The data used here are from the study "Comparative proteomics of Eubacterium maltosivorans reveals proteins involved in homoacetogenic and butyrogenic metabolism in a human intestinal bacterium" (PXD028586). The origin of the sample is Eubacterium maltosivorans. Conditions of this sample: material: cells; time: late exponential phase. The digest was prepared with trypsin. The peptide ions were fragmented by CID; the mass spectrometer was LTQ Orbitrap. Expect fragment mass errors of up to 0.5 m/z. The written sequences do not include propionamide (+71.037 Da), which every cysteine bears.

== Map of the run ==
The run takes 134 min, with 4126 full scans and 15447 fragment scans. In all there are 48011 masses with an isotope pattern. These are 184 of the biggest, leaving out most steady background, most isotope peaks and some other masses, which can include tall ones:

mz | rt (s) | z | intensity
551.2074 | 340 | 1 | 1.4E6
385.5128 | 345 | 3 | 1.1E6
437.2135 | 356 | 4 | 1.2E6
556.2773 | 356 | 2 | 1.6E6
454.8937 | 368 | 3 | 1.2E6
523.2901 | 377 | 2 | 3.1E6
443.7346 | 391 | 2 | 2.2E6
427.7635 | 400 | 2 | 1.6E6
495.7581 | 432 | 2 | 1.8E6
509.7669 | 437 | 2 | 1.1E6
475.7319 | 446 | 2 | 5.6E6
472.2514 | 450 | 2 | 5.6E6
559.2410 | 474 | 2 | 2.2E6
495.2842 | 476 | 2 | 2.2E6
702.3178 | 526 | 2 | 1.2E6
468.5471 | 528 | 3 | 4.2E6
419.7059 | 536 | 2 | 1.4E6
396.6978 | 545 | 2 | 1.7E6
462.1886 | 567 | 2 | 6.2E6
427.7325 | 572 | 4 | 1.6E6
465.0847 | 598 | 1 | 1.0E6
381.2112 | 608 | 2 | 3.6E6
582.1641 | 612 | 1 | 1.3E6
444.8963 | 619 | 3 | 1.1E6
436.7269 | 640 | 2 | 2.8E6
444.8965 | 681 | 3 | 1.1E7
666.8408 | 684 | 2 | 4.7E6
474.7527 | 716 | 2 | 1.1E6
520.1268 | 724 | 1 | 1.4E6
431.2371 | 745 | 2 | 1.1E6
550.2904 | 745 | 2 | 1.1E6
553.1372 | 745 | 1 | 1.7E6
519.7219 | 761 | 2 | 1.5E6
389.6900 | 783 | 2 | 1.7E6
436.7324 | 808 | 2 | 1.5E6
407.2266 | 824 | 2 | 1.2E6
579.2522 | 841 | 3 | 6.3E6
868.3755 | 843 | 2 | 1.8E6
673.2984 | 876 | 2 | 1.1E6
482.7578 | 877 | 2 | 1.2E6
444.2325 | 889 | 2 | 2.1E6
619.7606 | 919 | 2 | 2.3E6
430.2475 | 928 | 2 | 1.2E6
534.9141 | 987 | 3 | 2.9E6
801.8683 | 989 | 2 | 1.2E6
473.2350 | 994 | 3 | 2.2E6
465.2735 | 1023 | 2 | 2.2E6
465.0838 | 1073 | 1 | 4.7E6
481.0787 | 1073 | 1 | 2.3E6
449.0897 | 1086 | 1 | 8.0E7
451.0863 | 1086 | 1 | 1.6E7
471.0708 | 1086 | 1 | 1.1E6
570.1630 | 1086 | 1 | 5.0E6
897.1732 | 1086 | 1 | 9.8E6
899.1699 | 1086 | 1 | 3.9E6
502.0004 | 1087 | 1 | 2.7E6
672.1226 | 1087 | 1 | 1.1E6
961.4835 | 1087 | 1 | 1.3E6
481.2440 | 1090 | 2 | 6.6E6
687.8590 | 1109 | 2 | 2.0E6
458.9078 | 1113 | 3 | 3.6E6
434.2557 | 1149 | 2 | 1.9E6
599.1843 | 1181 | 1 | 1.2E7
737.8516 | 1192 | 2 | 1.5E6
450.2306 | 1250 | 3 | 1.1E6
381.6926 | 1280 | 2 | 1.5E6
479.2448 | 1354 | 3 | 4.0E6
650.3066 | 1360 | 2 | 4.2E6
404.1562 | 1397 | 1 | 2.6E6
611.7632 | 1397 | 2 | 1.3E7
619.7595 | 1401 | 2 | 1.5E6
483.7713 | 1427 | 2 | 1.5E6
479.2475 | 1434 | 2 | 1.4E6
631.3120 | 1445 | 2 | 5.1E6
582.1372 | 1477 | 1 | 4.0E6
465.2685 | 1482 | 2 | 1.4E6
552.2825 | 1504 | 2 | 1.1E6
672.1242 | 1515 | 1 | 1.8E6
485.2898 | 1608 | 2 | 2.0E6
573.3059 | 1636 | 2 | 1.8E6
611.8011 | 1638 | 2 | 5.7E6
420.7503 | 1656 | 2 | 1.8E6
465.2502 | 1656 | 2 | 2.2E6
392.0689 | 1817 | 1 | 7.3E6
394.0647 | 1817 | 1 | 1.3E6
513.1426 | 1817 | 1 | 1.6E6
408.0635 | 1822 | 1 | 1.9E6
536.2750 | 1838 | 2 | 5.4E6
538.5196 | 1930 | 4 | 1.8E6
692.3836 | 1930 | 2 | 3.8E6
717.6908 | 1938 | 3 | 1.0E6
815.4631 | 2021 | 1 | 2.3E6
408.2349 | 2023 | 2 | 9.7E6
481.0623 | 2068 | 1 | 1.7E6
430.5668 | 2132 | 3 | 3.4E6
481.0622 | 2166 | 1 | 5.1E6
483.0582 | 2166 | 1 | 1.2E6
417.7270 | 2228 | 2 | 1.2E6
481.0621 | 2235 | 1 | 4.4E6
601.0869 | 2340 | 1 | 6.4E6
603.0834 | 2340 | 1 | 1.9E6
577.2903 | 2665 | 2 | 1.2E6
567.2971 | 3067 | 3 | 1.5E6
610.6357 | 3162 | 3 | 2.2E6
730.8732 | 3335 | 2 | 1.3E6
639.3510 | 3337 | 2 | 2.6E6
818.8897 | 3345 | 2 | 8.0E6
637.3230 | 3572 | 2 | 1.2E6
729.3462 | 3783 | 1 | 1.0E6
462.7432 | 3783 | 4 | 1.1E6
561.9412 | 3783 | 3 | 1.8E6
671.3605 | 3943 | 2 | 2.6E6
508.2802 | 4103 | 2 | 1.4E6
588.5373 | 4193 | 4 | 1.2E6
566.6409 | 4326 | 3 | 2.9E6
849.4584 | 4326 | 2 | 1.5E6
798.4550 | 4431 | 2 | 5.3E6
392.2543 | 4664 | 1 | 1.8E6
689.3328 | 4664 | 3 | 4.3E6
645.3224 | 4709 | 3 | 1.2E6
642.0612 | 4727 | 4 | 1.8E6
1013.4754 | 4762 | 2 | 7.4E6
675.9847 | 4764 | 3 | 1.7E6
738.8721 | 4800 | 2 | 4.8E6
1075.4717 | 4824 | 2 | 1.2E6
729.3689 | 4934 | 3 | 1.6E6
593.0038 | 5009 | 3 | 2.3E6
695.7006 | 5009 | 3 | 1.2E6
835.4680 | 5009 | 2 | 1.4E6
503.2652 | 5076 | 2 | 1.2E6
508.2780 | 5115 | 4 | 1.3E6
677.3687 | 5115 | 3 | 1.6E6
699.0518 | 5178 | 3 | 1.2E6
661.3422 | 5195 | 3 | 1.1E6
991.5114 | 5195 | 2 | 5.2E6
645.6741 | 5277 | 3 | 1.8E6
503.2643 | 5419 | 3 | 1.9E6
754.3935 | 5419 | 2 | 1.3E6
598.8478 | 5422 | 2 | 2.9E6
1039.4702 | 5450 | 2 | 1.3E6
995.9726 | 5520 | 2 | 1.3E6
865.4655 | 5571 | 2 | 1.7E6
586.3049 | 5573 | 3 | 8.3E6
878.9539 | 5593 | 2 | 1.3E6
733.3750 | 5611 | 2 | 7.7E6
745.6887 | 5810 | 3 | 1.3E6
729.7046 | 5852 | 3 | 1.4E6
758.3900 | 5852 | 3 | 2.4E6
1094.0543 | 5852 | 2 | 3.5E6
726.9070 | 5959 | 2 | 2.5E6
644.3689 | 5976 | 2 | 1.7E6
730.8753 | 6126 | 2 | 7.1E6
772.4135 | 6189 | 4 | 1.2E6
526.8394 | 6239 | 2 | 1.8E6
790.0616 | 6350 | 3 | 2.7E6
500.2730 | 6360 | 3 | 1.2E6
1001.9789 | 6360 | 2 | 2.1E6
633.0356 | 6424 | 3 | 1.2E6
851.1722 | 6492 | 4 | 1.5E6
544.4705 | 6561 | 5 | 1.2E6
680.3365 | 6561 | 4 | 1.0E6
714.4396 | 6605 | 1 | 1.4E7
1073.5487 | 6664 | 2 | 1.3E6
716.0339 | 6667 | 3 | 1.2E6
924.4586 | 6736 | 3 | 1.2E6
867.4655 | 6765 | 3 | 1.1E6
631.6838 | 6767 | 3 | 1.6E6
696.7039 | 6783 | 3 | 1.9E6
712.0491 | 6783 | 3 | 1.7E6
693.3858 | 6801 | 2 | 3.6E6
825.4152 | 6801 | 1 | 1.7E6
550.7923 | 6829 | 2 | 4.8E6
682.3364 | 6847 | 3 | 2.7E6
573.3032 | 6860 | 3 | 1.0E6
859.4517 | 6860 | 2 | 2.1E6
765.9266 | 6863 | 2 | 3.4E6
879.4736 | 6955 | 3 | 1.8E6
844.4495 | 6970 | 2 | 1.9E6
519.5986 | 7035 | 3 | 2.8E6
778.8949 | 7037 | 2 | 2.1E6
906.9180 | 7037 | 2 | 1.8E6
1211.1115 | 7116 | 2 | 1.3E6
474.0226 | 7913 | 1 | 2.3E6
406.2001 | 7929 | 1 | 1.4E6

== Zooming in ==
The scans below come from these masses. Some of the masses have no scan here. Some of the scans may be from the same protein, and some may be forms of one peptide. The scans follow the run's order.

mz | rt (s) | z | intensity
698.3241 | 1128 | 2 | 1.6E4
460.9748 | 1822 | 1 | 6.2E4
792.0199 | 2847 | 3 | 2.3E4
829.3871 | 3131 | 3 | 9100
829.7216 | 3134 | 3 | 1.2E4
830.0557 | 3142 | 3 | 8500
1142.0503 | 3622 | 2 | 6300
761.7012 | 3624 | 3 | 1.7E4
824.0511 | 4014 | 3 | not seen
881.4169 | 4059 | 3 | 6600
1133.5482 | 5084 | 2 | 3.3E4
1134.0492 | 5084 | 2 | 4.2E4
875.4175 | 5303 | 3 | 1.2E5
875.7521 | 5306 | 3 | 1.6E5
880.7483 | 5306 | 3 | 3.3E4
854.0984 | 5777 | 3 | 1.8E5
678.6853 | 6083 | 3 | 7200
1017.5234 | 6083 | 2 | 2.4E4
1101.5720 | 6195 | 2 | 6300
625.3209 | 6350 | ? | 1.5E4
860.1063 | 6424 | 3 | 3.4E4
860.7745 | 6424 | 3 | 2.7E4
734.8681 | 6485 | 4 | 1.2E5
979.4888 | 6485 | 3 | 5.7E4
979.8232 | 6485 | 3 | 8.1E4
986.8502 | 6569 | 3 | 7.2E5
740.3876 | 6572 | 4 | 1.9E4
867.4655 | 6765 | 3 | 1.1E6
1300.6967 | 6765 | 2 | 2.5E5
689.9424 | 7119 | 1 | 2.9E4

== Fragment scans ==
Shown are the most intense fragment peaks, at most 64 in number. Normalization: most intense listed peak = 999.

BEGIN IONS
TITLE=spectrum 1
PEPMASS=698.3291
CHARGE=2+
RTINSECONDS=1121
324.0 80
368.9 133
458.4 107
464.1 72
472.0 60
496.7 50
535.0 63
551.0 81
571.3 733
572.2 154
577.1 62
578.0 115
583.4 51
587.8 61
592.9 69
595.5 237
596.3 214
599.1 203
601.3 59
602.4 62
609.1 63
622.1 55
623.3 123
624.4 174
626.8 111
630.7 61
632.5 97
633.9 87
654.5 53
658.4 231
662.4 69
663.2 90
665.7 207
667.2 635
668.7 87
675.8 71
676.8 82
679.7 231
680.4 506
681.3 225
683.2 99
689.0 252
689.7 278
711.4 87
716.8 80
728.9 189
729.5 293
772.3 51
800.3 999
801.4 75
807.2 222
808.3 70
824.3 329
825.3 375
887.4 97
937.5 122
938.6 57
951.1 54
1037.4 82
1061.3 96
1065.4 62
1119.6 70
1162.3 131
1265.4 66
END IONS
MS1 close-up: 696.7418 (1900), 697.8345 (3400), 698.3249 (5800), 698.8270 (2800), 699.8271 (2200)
Best hit: DDKVISAASCTTN 99%
From: Glyceraldehyde-3-phosphate dehydrogenase (gap, A0A4P9CD46)
Identified fragments: 667.2 (y6); 825.3 (y8); 1037.4 (y10); 583.4 (y11(2+)); 458.4 (b4); 571.3 (b5); 658.4 (b6); 729.5 (b7); 800.3 (b8); 887.4 (b9); 1061.3 (b10); 711.4 (b7-H2O); 772.3 (a8); 572.2 (b5 iso1); 801.4 (b8 iso1)

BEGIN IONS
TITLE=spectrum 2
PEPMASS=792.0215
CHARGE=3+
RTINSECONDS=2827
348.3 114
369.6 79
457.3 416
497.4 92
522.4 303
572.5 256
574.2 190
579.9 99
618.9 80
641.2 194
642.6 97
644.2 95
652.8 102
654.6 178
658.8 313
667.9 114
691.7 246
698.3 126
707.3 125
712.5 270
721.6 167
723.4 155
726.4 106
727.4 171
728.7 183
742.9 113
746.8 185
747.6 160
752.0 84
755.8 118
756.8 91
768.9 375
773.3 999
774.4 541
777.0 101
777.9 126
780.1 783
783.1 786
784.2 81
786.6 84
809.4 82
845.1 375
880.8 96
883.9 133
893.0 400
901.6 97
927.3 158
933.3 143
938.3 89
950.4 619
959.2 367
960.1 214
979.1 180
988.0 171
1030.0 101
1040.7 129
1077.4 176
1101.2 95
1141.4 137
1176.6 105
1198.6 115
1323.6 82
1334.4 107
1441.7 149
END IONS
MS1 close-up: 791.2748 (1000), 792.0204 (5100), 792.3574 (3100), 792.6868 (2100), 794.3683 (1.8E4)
Best hit: GYM[Oxidation]TTVHAYTGDQM[Oxidation]TLDGPQR 98%
From: Glyceraldehyde-3-phosphate dehydrogenase (gap, A0A4P9CD46)
Identified fragments: 457.3 (y4); 572.5 (y5); 933.3 (y8); 1176.6 (y10); 667.9 (y12(2+)); 1077.4 (y19(2+)); 773.3 (y20(3+)); 1141.4 (b10); 1198.6 (b11); 1441.7 (b13); 721.6 (b13(2+)); 845.1 (b15(2+)); 959.2 (b17(2+)); 988.0 (b18(2+)); 712.5 (b13-H2O(2+)); 893.0 (b16-H2O(2+)); 950.4 (b17-H2O(2+)); 979.1 (b18-H2O(2+))

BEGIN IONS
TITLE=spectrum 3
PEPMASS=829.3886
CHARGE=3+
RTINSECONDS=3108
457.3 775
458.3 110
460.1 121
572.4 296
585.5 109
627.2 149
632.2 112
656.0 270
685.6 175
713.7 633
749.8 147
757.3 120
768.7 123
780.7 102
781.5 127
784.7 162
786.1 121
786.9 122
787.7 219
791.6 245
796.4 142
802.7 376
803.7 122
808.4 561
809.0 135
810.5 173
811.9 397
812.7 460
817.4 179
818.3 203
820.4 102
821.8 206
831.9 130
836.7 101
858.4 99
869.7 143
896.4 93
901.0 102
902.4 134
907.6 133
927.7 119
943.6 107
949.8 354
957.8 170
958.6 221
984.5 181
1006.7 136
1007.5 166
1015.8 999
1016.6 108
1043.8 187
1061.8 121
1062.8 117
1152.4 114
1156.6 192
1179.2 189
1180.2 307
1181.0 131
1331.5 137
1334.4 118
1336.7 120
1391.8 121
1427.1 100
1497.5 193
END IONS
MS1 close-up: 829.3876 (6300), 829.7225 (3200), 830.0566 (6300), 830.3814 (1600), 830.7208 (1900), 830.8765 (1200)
Best hit: KGYMTTVHAYTGDQM[Oxidation]TLDGPQR 99%
From: Glyceraldehyde-3-phosphate dehydrogenase (gap, A0A4P9CD46)
Identified fragments: 457.3 (y4); 572.4 (y5); 685.6 (y6); 1497.5 (y13); 749.8 (y13(2+)); 781.5 (b7); 460.1 (b8(2+)); 1152.4 (b10); 656.0 (b12(2+)); 1015.8 (b18(2+)); 1156.6 (b21(2+)); 1006.7 (b18-H2O(2+)); 713.7 (b13(2+) or y19(3+)); 458.3 (y4 iso1)

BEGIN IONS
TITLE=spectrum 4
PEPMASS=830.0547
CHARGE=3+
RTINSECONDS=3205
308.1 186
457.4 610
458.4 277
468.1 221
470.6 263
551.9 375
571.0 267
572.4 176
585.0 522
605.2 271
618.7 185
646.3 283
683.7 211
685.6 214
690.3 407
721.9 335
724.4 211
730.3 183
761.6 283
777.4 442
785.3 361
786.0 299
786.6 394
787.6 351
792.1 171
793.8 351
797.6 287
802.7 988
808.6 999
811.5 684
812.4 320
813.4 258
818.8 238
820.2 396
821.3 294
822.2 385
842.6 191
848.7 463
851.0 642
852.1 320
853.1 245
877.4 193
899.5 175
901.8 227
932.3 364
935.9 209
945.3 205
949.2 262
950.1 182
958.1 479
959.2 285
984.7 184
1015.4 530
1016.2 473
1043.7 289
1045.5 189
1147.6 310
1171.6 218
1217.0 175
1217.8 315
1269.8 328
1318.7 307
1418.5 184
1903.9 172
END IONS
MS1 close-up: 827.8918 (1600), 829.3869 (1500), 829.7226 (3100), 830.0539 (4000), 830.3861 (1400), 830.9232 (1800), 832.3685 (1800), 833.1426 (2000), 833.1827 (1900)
Best hit: KGYM[Oxidation]TTVHAYTGDQMTLDGPQR isolated at M+2 98%
From: Glyceraldehyde-3-phosphate dehydrogenase (gap, A0A4P9CD46)
Identified fragments: 457.4 (y4); 572.4 (y5); 685.6 (y6); 786.6 (y7); 1045.5 (y9); 1217.8 (y11); 1318.7 (y12); 797.6 (b7); 468.1 (b8(2+)); 585.0 (b10(2+)); 1269.8 (b11); 785.3 (b14(2+)); 851.0 (b15(2+)); 901.8 (b16(2+)); 958.1 (b17(2+)); 1015.4 (b18(2+)); 899.5 (y8-H2O); 949.2 (b17-H2O(2+)); 1147.6 (b21-H2O(2+))

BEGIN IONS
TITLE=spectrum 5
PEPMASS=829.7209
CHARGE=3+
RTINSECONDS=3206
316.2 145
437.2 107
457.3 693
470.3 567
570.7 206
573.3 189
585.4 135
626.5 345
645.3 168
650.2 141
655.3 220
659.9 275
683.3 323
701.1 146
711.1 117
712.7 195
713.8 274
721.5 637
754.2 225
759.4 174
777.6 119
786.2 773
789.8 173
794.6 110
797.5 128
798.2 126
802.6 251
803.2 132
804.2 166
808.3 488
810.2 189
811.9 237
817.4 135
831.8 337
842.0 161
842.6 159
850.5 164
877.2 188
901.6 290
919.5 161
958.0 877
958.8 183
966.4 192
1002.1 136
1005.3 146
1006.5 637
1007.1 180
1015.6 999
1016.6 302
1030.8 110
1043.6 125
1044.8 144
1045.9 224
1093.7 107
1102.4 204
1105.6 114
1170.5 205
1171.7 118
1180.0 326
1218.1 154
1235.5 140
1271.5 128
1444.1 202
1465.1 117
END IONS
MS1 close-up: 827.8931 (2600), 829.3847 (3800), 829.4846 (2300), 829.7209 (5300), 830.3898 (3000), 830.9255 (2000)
Best hit: KGYM[Oxidation]TTVHAYTGDQMTLDGPQR isolated at M+1 75%; else KGYMTTVHAYTGDQM[Oxidation]TLDGPQR isolated at M+1 5%
From: Glyceraldehyde-3-phosphate dehydrogenase (gap, A0A4P9CD46), if the peptide is right
Identified fragments (best match): 457.3 (y4); 659.9 (y12(2+)); 1180.0 (y21(2+)); 797.5 (b7); 721.5 (b13(2+)); 901.6 (b16(2+)); 958.0 (b17(2+)); 1015.6 (b18(2+)); 626.5 (b11-H2O(2+)); 842.0 (b15-H2O(2+)); 1006.5 (b18-H2O(2+))

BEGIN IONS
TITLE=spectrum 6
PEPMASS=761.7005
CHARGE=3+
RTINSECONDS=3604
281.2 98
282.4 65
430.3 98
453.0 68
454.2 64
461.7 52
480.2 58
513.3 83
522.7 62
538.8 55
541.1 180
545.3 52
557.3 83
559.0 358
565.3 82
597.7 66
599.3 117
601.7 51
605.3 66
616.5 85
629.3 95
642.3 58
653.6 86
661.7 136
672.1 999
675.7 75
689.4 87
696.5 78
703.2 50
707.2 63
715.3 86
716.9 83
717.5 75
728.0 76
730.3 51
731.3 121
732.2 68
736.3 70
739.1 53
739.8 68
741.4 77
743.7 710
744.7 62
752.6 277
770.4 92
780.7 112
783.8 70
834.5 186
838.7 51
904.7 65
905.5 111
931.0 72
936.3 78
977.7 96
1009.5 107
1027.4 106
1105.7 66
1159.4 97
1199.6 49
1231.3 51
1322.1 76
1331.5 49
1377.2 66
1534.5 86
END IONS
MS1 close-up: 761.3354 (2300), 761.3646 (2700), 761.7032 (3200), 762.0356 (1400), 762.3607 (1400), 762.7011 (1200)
Best hit: VISAASCTTNCLAPM[Oxidation]ADTLNK isolated at M+1 40%
From: Glyceraldehyde-3-phosphate dehydrogenase (gap, A0A4P9CD46), if the peptide is right
Identified fragments: 545.3 (y10(2+)); 739.8 (y13(2+)); 703.2 (b7); 653.6 (b12(2+)); 904.7 (b17(2+)); 689.4 (y12(2+) or b13(2+)); 731.3 (y13-H2O(2+) or y13-NH3(2+)); 905.5 (y8 or b9)

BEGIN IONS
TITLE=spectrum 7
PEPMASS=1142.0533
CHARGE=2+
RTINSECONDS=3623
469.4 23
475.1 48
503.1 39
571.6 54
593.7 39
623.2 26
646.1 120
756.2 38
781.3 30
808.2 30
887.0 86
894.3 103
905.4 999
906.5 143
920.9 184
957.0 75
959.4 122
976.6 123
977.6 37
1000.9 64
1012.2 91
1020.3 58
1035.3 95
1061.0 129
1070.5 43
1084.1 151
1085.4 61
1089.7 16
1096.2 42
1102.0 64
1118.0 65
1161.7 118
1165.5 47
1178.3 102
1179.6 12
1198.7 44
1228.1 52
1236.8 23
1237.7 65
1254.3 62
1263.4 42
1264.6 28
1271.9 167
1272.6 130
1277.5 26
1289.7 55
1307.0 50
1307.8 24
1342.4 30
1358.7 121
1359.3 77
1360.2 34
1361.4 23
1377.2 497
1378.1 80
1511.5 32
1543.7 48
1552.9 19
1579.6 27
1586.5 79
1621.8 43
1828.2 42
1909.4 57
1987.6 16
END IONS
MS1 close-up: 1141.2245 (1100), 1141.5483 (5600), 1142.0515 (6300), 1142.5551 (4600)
Best hit: VISAASCTTNCLAPM[Oxidation]ADTLNK isolated at M+1 98%
From: Glyceraldehyde-3-phosphate dehydrogenase (gap, A0A4P9CD46)
Identified fragments: 475.1 (y4); 808.2 (y7); 976.6 (y9); 1263.4 (y11); 1377.2 (y12); 1579.6 (y14); 920.9 (y16(2+)); 1035.3 (y19(2+)); 1621.8 (b15); 959.4 (y9-NH3); 1289.7 (b12-NH3); 1165.5 (a11); 905.4 (y8 or b9); 977.6 (y9 iso1); 1264.6 (y11 iso1); 1378.1 (y12 iso1)

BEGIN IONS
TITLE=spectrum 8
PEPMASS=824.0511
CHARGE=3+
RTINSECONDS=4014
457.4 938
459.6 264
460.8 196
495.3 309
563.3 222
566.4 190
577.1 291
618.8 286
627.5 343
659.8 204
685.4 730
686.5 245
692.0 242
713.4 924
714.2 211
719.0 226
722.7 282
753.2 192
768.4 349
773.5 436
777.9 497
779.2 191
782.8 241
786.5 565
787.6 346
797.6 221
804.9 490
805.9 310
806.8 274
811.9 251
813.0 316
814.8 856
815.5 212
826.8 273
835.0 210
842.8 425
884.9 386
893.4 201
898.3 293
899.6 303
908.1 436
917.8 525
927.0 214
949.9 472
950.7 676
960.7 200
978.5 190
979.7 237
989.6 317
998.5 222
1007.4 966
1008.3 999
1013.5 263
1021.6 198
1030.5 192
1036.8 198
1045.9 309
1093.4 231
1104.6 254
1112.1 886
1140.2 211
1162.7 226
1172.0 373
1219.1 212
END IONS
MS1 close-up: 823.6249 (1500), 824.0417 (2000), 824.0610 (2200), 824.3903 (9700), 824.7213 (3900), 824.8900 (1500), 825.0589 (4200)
Best hit: KGYMTTVHAYTGDQMTLDGPQR 90%
From: Glyceraldehyde-3-phosphate dehydrogenase (gap, A0A4P9CD46)
Identified fragments: 457.4 (y4); 685.4 (y6); 786.5 (y7); 917.8 (y8); 659.8 (y12(2+)); 989.6 (b9); 495.3 (b9(2+)); 577.1 (b10(2+)); 627.5 (b11(2+)); 713.4 (b13(2+)); 842.8 (b15(2+)); 893.4 (b16(2+)); 949.9 (b17(2+)); 1162.7 (y21-H2O(2+)); 686.5 (y6 iso1); 787.6 (y7 iso1)

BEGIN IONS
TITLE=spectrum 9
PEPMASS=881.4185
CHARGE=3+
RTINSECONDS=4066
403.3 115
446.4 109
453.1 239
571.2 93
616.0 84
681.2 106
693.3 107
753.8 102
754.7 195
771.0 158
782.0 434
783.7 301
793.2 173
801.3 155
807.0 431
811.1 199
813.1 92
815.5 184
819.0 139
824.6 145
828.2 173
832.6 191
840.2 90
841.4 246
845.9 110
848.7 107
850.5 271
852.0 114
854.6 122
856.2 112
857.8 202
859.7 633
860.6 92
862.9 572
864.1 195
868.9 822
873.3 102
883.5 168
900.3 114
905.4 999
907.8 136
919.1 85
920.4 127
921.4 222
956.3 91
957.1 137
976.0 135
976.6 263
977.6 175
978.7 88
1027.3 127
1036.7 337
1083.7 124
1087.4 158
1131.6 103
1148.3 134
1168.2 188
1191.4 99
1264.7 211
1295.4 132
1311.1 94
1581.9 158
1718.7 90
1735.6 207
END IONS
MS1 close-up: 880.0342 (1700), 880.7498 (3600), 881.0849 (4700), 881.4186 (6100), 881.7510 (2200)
Best hit: DDKVISAASCTTNCLAPM[Oxidation]ADTLNK isolated at M+2 75%; else DDKVISAASCTTN[Deamidated]CLAPM[Oxidation]ADTLNK isolated at M+1 10%
From: Glyceraldehyde-3-phosphate dehydrogenase (gap, A0A4P9CD46)
Identified fragments (best match): 905.4 (y8); 976.6 (y9); 921.4 (y16(2+)); 956.3 (y17(2+)); 571.2 (b5); 868.9 (b16(2+)); 859.7 (b16-H2O(2+)); 977.6 (y9 iso1)

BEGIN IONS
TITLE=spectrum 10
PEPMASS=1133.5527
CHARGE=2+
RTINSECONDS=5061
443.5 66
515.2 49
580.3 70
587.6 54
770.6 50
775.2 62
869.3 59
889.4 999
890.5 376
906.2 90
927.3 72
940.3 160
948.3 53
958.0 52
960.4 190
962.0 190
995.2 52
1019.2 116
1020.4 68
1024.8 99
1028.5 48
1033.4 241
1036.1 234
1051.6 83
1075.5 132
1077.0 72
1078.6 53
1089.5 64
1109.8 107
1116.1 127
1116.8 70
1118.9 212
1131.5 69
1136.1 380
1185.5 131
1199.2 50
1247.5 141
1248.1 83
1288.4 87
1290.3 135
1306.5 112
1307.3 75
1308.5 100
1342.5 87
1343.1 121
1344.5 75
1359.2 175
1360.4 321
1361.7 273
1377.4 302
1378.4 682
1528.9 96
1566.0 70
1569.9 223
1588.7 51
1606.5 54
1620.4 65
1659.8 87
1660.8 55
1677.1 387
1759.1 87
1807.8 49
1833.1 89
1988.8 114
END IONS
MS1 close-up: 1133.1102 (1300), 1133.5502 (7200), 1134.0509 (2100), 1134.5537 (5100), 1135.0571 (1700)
Best hit: VISAASCTTNCLAPMADTLNK 90%
From: Glyceraldehyde-3-phosphate dehydrogenase (gap, A0A4P9CD46)
Identified fragments: 889.4 (y8); 960.4 (y9); 1247.5 (y11); 1361.7 (y12); 869.3 (y15(2+)); 948.3 (y17(2+)); 1019.2 (b10); 1306.5 (b12); 1377.4 (b13); 775.2 (y7-NH3); 1344.5 (y12-NH3); 1807.8 (y16-NH3); 1288.4 (b12-H2O); 1360.4 (b13-NH3); 1588.7 (b15-NH3); 1659.8 (b16-NH3); 1988.8 (b19-NH3); 890.5 (y8 iso1); 1660.8 (b16-NH3 iso1)

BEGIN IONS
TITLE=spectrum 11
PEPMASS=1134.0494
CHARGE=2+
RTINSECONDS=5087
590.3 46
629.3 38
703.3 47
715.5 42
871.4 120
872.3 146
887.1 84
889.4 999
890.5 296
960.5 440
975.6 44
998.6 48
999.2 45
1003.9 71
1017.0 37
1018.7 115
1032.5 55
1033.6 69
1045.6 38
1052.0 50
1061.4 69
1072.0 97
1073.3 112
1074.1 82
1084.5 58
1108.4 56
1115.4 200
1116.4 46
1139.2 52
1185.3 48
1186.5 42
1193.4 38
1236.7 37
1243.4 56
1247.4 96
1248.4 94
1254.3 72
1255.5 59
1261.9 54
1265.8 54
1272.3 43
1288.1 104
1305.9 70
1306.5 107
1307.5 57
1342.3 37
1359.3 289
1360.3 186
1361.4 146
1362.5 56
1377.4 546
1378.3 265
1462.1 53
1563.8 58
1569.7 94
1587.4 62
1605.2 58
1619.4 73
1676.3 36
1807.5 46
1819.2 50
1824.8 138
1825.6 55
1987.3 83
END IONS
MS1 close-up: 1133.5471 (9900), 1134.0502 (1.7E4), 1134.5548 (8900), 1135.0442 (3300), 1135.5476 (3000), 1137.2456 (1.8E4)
Best hit: VISAASCTTNCLAPMADTLNK isolated at M+1 90%
From: Glyceraldehyde-3-phosphate dehydrogenase (gap, A0A4P9CD46)
Identified fragments: 590.3 (y5); 889.4 (y8); 960.5 (y9); 1073.3 (y10); 1247.4 (y11); 1563.8 (y14); 1824.8 (y16); 703.3 (b7); 1193.4 (b11); 1306.5 (b12); 1377.4 (b13); 871.4 (y8-H2O); 872.3 (y8-NH3); 887.1 (b9-H2O); 890.5 (y8 iso1); 1248.4 (y11 iso1); 1307.5 (b12 iso1); 1378.3 (b13 iso1)

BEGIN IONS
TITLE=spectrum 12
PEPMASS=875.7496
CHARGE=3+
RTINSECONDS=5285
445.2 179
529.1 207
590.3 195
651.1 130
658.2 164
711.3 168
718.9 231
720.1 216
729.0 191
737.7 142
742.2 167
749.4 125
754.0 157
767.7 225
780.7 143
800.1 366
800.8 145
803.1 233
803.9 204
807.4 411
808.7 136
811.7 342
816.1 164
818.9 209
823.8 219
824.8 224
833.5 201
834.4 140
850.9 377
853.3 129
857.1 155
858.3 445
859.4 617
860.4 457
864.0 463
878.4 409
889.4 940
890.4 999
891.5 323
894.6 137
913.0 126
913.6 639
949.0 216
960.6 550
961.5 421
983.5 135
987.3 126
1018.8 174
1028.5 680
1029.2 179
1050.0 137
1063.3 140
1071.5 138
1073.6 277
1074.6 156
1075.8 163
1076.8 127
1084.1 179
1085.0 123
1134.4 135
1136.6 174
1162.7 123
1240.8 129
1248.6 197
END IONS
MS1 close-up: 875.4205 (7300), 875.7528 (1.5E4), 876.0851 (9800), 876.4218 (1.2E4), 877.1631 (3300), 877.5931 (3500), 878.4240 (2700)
Best hit: DDKVISAASCTTN[Deamidated]CLAPMADTLNK 65%; else DDKVISAASCTTNCLAPMADTLNK isolated at M+1 10%
From: Glyceraldehyde-3-phosphate dehydrogenase (gap, A0A4P9CD46), if the peptide is right
Identified fragments (best match): 590.3 (y5); 889.4 (y8); 960.6 (y9); 1073.6 (y10); 913.6 (y16(2+)); 949.0 (y17(2+)); 1134.4 (y21(2+)); 658.2 (b6); 1162.7 (b11); 833.5 (b15(2+)); 711.3 (b7-H2O); 961.5 (y9 iso1); 1074.6 (y10 iso1)

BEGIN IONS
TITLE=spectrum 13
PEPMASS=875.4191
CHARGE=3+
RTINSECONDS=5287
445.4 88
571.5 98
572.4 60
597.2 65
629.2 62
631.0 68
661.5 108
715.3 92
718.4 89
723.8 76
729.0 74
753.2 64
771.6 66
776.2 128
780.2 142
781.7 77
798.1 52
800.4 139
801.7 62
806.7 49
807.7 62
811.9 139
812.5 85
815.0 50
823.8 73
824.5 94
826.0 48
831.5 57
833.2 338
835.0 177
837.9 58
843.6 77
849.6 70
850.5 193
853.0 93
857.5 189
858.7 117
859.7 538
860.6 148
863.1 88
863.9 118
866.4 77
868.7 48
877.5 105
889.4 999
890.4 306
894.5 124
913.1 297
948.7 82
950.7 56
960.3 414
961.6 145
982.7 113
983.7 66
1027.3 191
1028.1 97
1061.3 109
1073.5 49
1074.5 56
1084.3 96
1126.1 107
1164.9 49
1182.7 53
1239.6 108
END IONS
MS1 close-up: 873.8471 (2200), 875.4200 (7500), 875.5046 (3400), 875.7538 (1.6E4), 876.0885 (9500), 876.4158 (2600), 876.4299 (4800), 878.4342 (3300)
Relative to scan 10, this peptide measures about 358.14 Da heavier. Shared peaks include that scan's y8, y9 and y17(2+).
Best hit: DDKVISAASCTTNCLAPMADTLNK 99%
From: Glyceraldehyde-3-phosphate dehydrogenase (gap, A0A4P9CD46)
Identified fragments: 661.5 (y6); 889.4 (y8); 445.4 (y8(2+)); 960.3 (y9); 1073.5 (y10); 913.1 (y16(2+)); 948.7 (y17(2+)); 1027.3 (y19(2+)); 1084.3 (y20(2+)); 800.4 (b8); 1061.3 (b10); 776.2 (b14(2+)); 833.2 (b15(2+)); 982.7 (b18(2+)); 1126.1 (b21(2+)); 1182.7 (b22(2+)); 1239.6 (b23(2+)); 890.4 (y8 iso1)

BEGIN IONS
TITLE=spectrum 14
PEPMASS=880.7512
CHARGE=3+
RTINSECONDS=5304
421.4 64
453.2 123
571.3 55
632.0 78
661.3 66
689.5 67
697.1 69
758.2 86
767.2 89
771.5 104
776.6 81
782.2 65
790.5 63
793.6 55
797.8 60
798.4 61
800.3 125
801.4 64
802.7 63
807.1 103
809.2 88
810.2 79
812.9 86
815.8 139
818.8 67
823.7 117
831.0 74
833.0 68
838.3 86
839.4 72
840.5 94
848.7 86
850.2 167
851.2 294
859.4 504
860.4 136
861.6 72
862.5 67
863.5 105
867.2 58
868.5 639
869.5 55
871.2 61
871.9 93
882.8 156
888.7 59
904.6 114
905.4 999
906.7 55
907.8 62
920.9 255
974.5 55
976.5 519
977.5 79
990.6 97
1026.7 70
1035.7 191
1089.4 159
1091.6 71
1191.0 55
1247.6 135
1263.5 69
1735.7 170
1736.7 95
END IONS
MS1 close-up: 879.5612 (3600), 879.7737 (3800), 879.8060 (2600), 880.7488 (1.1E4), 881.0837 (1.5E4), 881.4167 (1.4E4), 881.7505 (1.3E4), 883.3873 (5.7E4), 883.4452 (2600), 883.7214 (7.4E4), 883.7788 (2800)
Relative to scan 13, this peptide measures about 16.00 Da heavier. Shared peaks include that scan's b8, b14(2+), b15(2+) and y6. Moved by the same mass, divided by the ion's charge: that scan's b18(2+) to 990.6, b22(2+) to 1191.0, b23(2+) to 1247.6, y8 to 905.4, y8(2+) to 453.2.
Best hit: DDKVISAASCTTNCLAPM[Oxidation]ADTLNK 99%
From: Glyceraldehyde-3-phosphate dehydrogenase (gap, A0A4P9CD46)
Identified fragments: 661.3 (y6); 905.4 (y8); 453.2 (y8(2+)); 976.5 (y9); 1089.4 (y10); 790.5 (y14(2+)); 920.9 (y16(2+)); 1035.7 (y19(2+)); 571.3 (b5); 800.3 (b8); 776.6 (b14(2+)); 833.0 (b15(2+)); 1735.7 (b16); 868.5 (b16(2+)); 990.6 (b18(2+)); 1191.0 (b22(2+)); 1247.6 (b23(2+)); 767.2 (b14-H2O(2+)); 907.8 (b17-H2O(2+)); 859.4 (b16-H2O(2+) or a9); 801.4 (b8 iso1); 977.5 (y9 iso1); 1736.7 (b16 iso1)

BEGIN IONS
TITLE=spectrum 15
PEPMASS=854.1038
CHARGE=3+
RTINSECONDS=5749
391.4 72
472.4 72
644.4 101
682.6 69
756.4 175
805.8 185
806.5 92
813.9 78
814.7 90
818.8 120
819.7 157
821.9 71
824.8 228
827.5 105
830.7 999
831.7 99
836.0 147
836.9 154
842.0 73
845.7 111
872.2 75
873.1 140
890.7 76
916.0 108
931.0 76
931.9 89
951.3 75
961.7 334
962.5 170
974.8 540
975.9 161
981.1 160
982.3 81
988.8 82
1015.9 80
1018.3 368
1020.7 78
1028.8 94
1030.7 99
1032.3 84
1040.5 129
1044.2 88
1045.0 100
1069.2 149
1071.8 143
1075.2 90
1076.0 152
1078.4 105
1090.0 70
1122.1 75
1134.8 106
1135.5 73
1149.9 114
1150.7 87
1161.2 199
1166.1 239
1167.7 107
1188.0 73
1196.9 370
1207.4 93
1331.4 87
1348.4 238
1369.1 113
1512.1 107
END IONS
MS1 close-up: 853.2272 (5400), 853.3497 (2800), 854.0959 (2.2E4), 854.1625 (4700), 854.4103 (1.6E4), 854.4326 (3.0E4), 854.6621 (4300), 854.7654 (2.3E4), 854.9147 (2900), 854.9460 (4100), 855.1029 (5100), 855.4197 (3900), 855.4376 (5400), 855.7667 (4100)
Best hit: APAGNDLPTIVYGVNEETLTKDDK 99%
From: Glyceraldehyde-3-phosphate dehydrogenase (gap, A0A4P9CD46)
Identified fragments: 1078.4 (y9); 756.4 (y13(2+)); 805.8 (y14(2+)); 961.7 (y17(2+)); 1018.3 (y18(2+)); 1076.0 (y19(2+)); 1161.2 (y21(2+)); 1196.9 (y22(2+)); 830.7 (y23(3+)); 1028.8 (b20(2+))

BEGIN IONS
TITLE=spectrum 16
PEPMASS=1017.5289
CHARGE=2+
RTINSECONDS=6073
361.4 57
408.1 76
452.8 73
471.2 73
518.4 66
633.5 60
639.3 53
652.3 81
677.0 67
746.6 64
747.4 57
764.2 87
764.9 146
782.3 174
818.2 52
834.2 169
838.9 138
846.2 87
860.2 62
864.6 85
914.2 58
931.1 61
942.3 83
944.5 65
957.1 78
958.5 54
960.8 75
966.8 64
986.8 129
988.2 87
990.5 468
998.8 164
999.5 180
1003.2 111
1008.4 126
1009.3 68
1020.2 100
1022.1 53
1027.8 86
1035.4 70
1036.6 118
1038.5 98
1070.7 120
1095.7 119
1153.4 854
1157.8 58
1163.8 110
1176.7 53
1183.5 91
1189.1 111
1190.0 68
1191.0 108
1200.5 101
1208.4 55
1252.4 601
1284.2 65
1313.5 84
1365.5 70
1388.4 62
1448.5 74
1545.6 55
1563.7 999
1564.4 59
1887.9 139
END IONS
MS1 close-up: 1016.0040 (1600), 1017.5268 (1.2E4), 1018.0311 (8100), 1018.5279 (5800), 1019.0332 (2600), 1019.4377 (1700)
Best hit: AGNDLPTIVYGVNEETLTK 99%
From: Glyceraldehyde-3-phosphate dehydrogenase (gap, A0A4P9CD46)
Identified fragments: 834.2 (y7); 990.5 (y9); 1153.4 (y10); 1252.4 (y11); 1365.5 (y12); 1563.7 (y14); 838.9 (y15(2+)); 471.2 (b5); 782.3 (b8); 1200.5 (b12); 1887.9 (b18); 1545.6 (y14-H2O); 652.3 (b7-NH3); 764.2 (b8-H2O); 1183.5 (b12-NH3); 1008.4 (p-H2O(2+))

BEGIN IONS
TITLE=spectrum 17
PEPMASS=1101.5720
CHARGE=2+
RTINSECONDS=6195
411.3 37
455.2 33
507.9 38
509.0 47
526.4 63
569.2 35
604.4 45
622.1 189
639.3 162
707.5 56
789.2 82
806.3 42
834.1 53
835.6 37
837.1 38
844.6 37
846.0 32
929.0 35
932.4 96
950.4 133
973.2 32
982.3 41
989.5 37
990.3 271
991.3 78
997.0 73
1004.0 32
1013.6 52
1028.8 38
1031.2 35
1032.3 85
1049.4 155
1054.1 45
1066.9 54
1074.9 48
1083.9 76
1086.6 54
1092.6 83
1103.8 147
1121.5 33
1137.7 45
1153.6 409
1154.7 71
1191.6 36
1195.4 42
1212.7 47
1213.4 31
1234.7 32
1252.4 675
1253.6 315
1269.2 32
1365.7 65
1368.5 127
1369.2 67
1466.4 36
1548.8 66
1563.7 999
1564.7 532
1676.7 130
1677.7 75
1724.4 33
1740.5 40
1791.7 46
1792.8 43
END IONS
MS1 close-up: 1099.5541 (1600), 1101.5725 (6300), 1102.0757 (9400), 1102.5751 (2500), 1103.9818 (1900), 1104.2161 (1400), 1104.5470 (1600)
Against scan 16, this peptide measures about 168.09 Da heavier. The peaks in common include scan 16's y7, y9, y10, y11, y12 and y14. Moved by the same mass: that scan's b5 to 639.3 (b7 here), b8 to 950.4 (b10 here), b12 to 1368.5 (b14 here).
Best hit: APAGNDLPTIVYGVNEETLTK 99%
From: Glyceraldehyde-3-phosphate dehydrogenase (gap, A0A4P9CD46)
Identified fragments: 834.1 (y7); 990.3 (y9); 1153.6 (y10); 1252.4 (y11); 1365.7 (y12); 1563.7 (y14); 1676.7 (y15); 1791.7 (y16); 639.3 (b7); 837.1 (b9); 950.4 (b10); 1049.4 (b11); 1368.5 (b14); 509.0 (b6-NH3); 622.1 (b7-NH3); 932.4 (b10-H2O); 1032.3 (b11-NH3); 1195.4 (b12-NH3); 1092.6 (p-H2O(2+)); 991.3 (y9 iso1); 1154.7 (y10 iso1); 1564.7 (y14 iso1); 1677.7 (y15 iso1); 1792.8 (y16 iso1)

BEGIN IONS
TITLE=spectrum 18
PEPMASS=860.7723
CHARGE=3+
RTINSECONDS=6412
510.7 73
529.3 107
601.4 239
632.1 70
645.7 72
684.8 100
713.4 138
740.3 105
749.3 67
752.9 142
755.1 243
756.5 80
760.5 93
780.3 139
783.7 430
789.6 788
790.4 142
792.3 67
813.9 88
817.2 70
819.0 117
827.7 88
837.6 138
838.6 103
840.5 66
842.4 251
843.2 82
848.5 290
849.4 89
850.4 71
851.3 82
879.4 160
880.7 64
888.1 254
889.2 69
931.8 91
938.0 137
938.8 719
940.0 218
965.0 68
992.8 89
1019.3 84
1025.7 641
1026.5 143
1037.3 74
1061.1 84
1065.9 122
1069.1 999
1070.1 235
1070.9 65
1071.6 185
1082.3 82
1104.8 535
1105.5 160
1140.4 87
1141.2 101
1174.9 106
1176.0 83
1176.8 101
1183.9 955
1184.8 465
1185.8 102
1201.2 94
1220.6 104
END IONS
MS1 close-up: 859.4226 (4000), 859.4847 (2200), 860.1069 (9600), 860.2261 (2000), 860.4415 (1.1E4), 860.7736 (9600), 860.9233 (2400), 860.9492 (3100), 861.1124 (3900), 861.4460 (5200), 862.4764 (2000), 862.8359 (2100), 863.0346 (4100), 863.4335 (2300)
Best hit: VISAASCTTNCLAPMADTLNKLAK isolated at M+2 60%; else VISAASCTTNCLAPMADTLN[Deamidated]KLAK isolated at M+1 15%; else VISAASCTTN[Deamidated]CLAPMADTLNKLAK isolated at M+1 15%
From: Glyceraldehyde-3-phosphate dehydrogenase (gap, A0A4P9CD46)
Identified fragments (best match): 601.4 (y11(2+)); 780.3 (y14(2+)); 837.6 (y15(2+)); 888.1 (y16(2+)); 938.8 (y17(2+)); 1025.7 (y18(2+)); 1069.1 (y19(2+)); 1140.4 (y21(2+)); 1183.9 (y22(2+)); 789.6 (y22(3+)); 529.3 (b6); 1019.3 (b10); 1104.8 (y20(2+) or y10)

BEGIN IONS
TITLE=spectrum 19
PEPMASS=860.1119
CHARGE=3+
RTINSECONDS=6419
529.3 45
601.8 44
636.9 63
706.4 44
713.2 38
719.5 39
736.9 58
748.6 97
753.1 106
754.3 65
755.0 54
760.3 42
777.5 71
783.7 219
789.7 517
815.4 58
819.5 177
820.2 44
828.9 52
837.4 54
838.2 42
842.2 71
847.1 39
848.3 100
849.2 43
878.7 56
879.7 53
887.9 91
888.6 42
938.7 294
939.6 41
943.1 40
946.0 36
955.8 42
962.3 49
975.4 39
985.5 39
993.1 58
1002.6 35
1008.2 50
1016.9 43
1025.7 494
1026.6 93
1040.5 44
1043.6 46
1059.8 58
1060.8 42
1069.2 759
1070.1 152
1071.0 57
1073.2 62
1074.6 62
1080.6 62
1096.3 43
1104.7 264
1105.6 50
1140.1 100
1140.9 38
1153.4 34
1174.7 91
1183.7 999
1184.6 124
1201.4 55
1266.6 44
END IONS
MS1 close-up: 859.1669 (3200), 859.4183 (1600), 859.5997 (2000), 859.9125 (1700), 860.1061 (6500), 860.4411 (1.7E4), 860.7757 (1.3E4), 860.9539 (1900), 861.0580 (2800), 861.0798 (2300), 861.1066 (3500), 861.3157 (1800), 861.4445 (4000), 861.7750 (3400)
Best hit: VISAASCTTNCLAPMADTLNKLAK 90%
From: Glyceraldehyde-3-phosphate dehydrogenase (gap, A0A4P9CD46)
Identified fragments: 636.9 (y12(2+)); 938.7 (y17(2+)); 1025.7 (y18(2+)); 1069.2 (y19(2+)); 1140.1 (y21(2+)); 1183.7 (y22(2+)); 789.7 (y22(3+)); 529.3 (b6); 1174.7 (y22-H2O(2+)); 887.9 (y16(2+) or b17-H2O(2+)); 1104.7 (y10 or y20(2+))

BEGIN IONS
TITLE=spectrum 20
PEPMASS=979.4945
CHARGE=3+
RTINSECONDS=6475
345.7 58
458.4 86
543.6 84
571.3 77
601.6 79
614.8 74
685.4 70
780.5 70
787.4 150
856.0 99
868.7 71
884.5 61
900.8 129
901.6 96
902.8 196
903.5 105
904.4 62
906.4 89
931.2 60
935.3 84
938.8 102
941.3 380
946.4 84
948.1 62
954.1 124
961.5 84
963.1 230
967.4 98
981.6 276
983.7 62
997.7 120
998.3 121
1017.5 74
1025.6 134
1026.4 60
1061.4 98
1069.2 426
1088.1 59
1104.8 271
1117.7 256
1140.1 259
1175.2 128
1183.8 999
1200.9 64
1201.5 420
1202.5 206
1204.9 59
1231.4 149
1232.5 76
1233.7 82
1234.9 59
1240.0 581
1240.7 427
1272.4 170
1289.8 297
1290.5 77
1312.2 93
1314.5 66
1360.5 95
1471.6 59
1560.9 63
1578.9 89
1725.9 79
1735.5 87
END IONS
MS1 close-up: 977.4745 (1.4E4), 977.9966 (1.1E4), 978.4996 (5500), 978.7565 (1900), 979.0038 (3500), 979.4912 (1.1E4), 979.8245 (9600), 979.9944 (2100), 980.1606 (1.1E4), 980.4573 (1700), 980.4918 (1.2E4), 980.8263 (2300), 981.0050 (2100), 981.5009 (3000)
Relative to scan 13, the neutral mass is about 312.23 Da heavier. The peaks in common include that scan's b10. Shifted by that mass, divided by the ion's charge: that scan's y8 to 1201.5 (y11 here), y16(2+) to 1069.2 (y19(2+) here), y19(2+) to 1183.8 (y22(2+) here).
Best hit: DDKVISAASCTTNCLAPMADTLNKLAK 99%
From: Glyceraldehyde-3-phosphate dehydrogenase (gap, A0A4P9CD46)
Identified fragments: 787.4 (y7); 1201.5 (y11); 780.5 (y14(2+)); 938.8 (y17(2+)); 1025.6 (y18(2+)); 1069.2 (y19(2+)); 1140.1 (y21(2+)); 1183.8 (y22(2+)); 1289.8 (y24(2+)); 941.3 (y26(3+)); 458.4 (b4); 571.3 (b5); 1061.4 (b10); 1735.5 (b16); 884.5 (y8-H2O); 902.8 (y25(3+) or y8); 1104.8 (y20(2+) or y10); 1240.0 (y23(2+) or b23(2+)); 1360.5 (b25(2+) or b13-NH3); 1202.5 (y11 iso1)

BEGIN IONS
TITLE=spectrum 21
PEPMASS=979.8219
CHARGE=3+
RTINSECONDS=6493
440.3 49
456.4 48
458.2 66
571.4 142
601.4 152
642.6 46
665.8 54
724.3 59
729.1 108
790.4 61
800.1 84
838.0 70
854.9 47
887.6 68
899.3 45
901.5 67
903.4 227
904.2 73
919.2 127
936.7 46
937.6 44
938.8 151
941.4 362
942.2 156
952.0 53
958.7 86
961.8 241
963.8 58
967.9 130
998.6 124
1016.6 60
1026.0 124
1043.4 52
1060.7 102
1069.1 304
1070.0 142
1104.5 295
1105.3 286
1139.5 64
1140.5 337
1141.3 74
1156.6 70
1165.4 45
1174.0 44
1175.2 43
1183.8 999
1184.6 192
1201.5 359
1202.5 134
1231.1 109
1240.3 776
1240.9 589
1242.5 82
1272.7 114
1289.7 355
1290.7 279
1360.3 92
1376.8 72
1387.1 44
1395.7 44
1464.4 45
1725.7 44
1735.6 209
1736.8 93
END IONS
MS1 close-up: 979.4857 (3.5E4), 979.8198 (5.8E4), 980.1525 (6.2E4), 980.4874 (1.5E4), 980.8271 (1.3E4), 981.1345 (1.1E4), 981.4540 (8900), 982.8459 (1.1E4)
Compared with scan 20, this peptide measures about 0.98 Da heavier. The peaks in common include scan 20's y11, y17(2+), y18(2+), y19(2+), y21(2+), y22(2+), y24(2+) and y26(3+).
Best hit: DDKVISAASCTTN[Deamidated]CLAPMADTLNKLAK 80%; else DDKVISAASCTTNCLAPMADTLNKLAK isolated at M+1 15%
From: Glyceraldehyde-3-phosphate dehydrogenase (gap, A0A4P9CD46)
Identified fragments (best match): 1104.5 (y10); 1201.5 (y11); 601.4 (y11(2+)); 1272.7 (y12); 838.0 (y15(2+)); 938.8 (y17(2+)); 1026.0 (y18(2+)); 1069.1 (y19(2+)); 1140.5 (y21(2+)); 1183.8 (y22(2+)); 1240.9 (y23(2+)); 1289.7 (y24(2+)); 903.4 (y25(3+)); 941.4 (y26(3+)); 458.2 (b4); 571.4 (b5); 729.1 (b7); 800.1 (b8); 1043.4 (b10-H2O); 1174.0 (b22-H2O(2+)); 1231.1 (b23-H2O(2+)); 1387.1 (b26-H2O(2+)); 1360.3 (b25(2+) or b13-H2O); 1202.5 (y11 iso1)

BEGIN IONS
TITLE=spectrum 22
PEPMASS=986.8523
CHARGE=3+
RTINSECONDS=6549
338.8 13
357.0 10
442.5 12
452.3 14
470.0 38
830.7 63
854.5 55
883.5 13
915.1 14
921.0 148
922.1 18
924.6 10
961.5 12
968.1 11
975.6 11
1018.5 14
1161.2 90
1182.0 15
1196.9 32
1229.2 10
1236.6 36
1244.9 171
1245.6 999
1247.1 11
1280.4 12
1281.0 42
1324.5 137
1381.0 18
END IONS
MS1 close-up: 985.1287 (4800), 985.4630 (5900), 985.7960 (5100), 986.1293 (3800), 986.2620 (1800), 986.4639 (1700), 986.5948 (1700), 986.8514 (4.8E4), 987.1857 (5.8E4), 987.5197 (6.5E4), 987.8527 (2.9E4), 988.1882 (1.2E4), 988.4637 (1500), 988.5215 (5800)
Compared with scan 15, the neutral mass is about 398.25 Da heavier. Recurring here: that scan's y21(2+), y22(2+) and y23(3+).
Best hit: VVISAPAGNDLPTIVYGVNEETLTKDDK 90%
From: Glyceraldehyde-3-phosphate dehydrogenase (gap, A0A4P9CD46)
Identified fragments: 1161.2 (y21(2+)); 1196.9 (y22(2+)); 1245.6 (y23(2+)); 830.7 (y23(3+)); 1281.0 (y24(2+)); 1324.5 (y25(2+)); 921.0 (y26(3+)); 470.0 (b5)

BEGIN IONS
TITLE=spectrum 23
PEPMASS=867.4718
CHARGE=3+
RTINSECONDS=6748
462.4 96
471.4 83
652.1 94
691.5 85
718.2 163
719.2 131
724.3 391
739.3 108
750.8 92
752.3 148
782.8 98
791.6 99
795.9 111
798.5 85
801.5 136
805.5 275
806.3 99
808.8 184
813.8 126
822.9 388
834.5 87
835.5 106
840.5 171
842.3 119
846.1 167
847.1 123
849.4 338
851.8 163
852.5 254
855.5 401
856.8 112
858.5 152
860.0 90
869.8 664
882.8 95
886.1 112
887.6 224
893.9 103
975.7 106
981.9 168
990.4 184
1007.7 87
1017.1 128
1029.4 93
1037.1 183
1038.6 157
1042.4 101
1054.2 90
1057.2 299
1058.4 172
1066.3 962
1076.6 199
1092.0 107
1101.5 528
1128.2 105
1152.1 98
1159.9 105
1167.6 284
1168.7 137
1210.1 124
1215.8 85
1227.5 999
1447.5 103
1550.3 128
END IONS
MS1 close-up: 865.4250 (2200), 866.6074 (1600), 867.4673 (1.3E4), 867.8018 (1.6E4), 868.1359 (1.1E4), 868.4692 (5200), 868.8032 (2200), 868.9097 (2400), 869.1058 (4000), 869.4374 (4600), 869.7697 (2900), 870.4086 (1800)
Compared with scan 22, the neutral mass is about 358.14 Da lighter. Shifted by that mass, divided by the ion's charge: that scan's y21(2+) to 981.9 (y18(2+) here), y23(2+) to 1066.3 (y20(2+) here), y24(2+) to 1101.5 (y21(2+) here).
Best hit: VVISAPAGNDLPTIVYGVNEETLTK 90%
From: Glyceraldehyde-3-phosphate dehydrogenase (gap, A0A4P9CD46)
Identified fragments: 462.4 (y4); 990.4 (y9); 782.8 (y14(2+)); 981.9 (y18(2+)); 1066.3 (y20(2+)); 1101.5 (y21(2+)); 724.3 (b15(2+)); 1227.5 (b24(2+)); 834.5 (y7 or b17(2+))

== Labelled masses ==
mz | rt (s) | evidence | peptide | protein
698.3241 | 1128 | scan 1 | DDKVISAASCTTN | gap
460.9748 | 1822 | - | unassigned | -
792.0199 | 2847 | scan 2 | GYM[Oxidation]TTVHAYTGDQM[Oxidation]TLDGPQR | gap
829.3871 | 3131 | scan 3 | KGYMTTVHAYTGDQM[Oxidation]TLDGPQR | gap
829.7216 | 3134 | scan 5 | KGYM[Oxidation]TTVHAYTGDQMTLDGPQR isolated at M+1 (uncertain) | gap, if the peptide is right
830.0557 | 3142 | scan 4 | KGYM[Oxidation]TTVHAYTGDQMTLDGPQR isolated at M+2 | gap
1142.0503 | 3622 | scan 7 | VISAASCTTNCLAPM[Oxidation]ADTLNK isolated at M+1 | gap
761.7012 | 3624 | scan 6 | VISAASCTTNCLAPM[Oxidation]ADTLNK isolated at M+1 (only a guess) | gap, if the peptide is right
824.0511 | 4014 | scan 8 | KGYMTTVHAYTGDQMTLDGPQR | gap
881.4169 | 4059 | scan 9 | DDKVISAASCTTNCLAPM[Oxidation]ADTLNK isolated at M+2 (uncertain) | gap
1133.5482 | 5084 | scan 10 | VISAASCTTNCLAPMADTLNK | gap
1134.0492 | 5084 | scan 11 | VISAASCTTNCLAPMADTLNK isolated at M+1 | gap
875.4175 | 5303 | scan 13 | DDKVISAASCTTNCLAPMADTLNK | gap
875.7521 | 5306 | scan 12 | DDKVISAASCTTN[Deamidated]CLAPMADTLNK (uncertain) | gap, if the peptide is right
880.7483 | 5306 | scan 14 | DDKVISAASCTTNCLAPM[Oxidation]ADTLNK | gap
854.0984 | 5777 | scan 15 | APAGNDLPTIVYGVNEETLTKDDK | gap
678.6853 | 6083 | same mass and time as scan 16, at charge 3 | AGNDLPTIVYGVNEETLTK | gap
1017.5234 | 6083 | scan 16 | AGNDLPTIVYGVNEETLTK | gap
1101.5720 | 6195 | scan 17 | APAGNDLPTIVYGVNEETLTK | gap
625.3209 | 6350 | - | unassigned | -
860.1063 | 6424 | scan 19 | VISAASCTTNCLAPMADTLNKLAK | gap
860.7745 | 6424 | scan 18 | VISAASCTTNCLAPMADTLNKLAK isolated at M+2 (uncertain) | gap
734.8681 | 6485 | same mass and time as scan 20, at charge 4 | DDKVISAASCTTNCLAPMADTLNKLAK | gap
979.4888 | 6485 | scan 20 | DDKVISAASCTTNCLAPMADTLNKLAK | gap
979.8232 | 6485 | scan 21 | DDKVISAASCTTN[Deamidated]CLAPMADTLNKLAK (modification uncertain) | gap
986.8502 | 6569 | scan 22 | VVISAPAGNDLPTIVYGVNEETLTKDDK | gap
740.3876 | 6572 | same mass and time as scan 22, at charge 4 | VVISAPAGNDLPTIVYGVNEETLTKDDK | gap
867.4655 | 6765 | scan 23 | VVISAPAGNDLPTIVYGVNEETLTK | gap
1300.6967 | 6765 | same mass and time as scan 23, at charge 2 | VVISAPAGNDLPTIVYGVNEETLTK | gap
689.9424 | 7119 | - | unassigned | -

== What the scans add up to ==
- Scans 1, 2, 3, 4, 7, 8, 9, 10, 11, 13, 14, 15, 16, 17, 18, 19, 20, 21, 22 and 23: 12 peptides of Glyceraldehyde-3-phosphate dehydrogenase (gap, A0A4P9CD46). These scans cover residues 119-170 and 173-194 of its 337 residues. Scans 5, 6 and 12 may belong here too.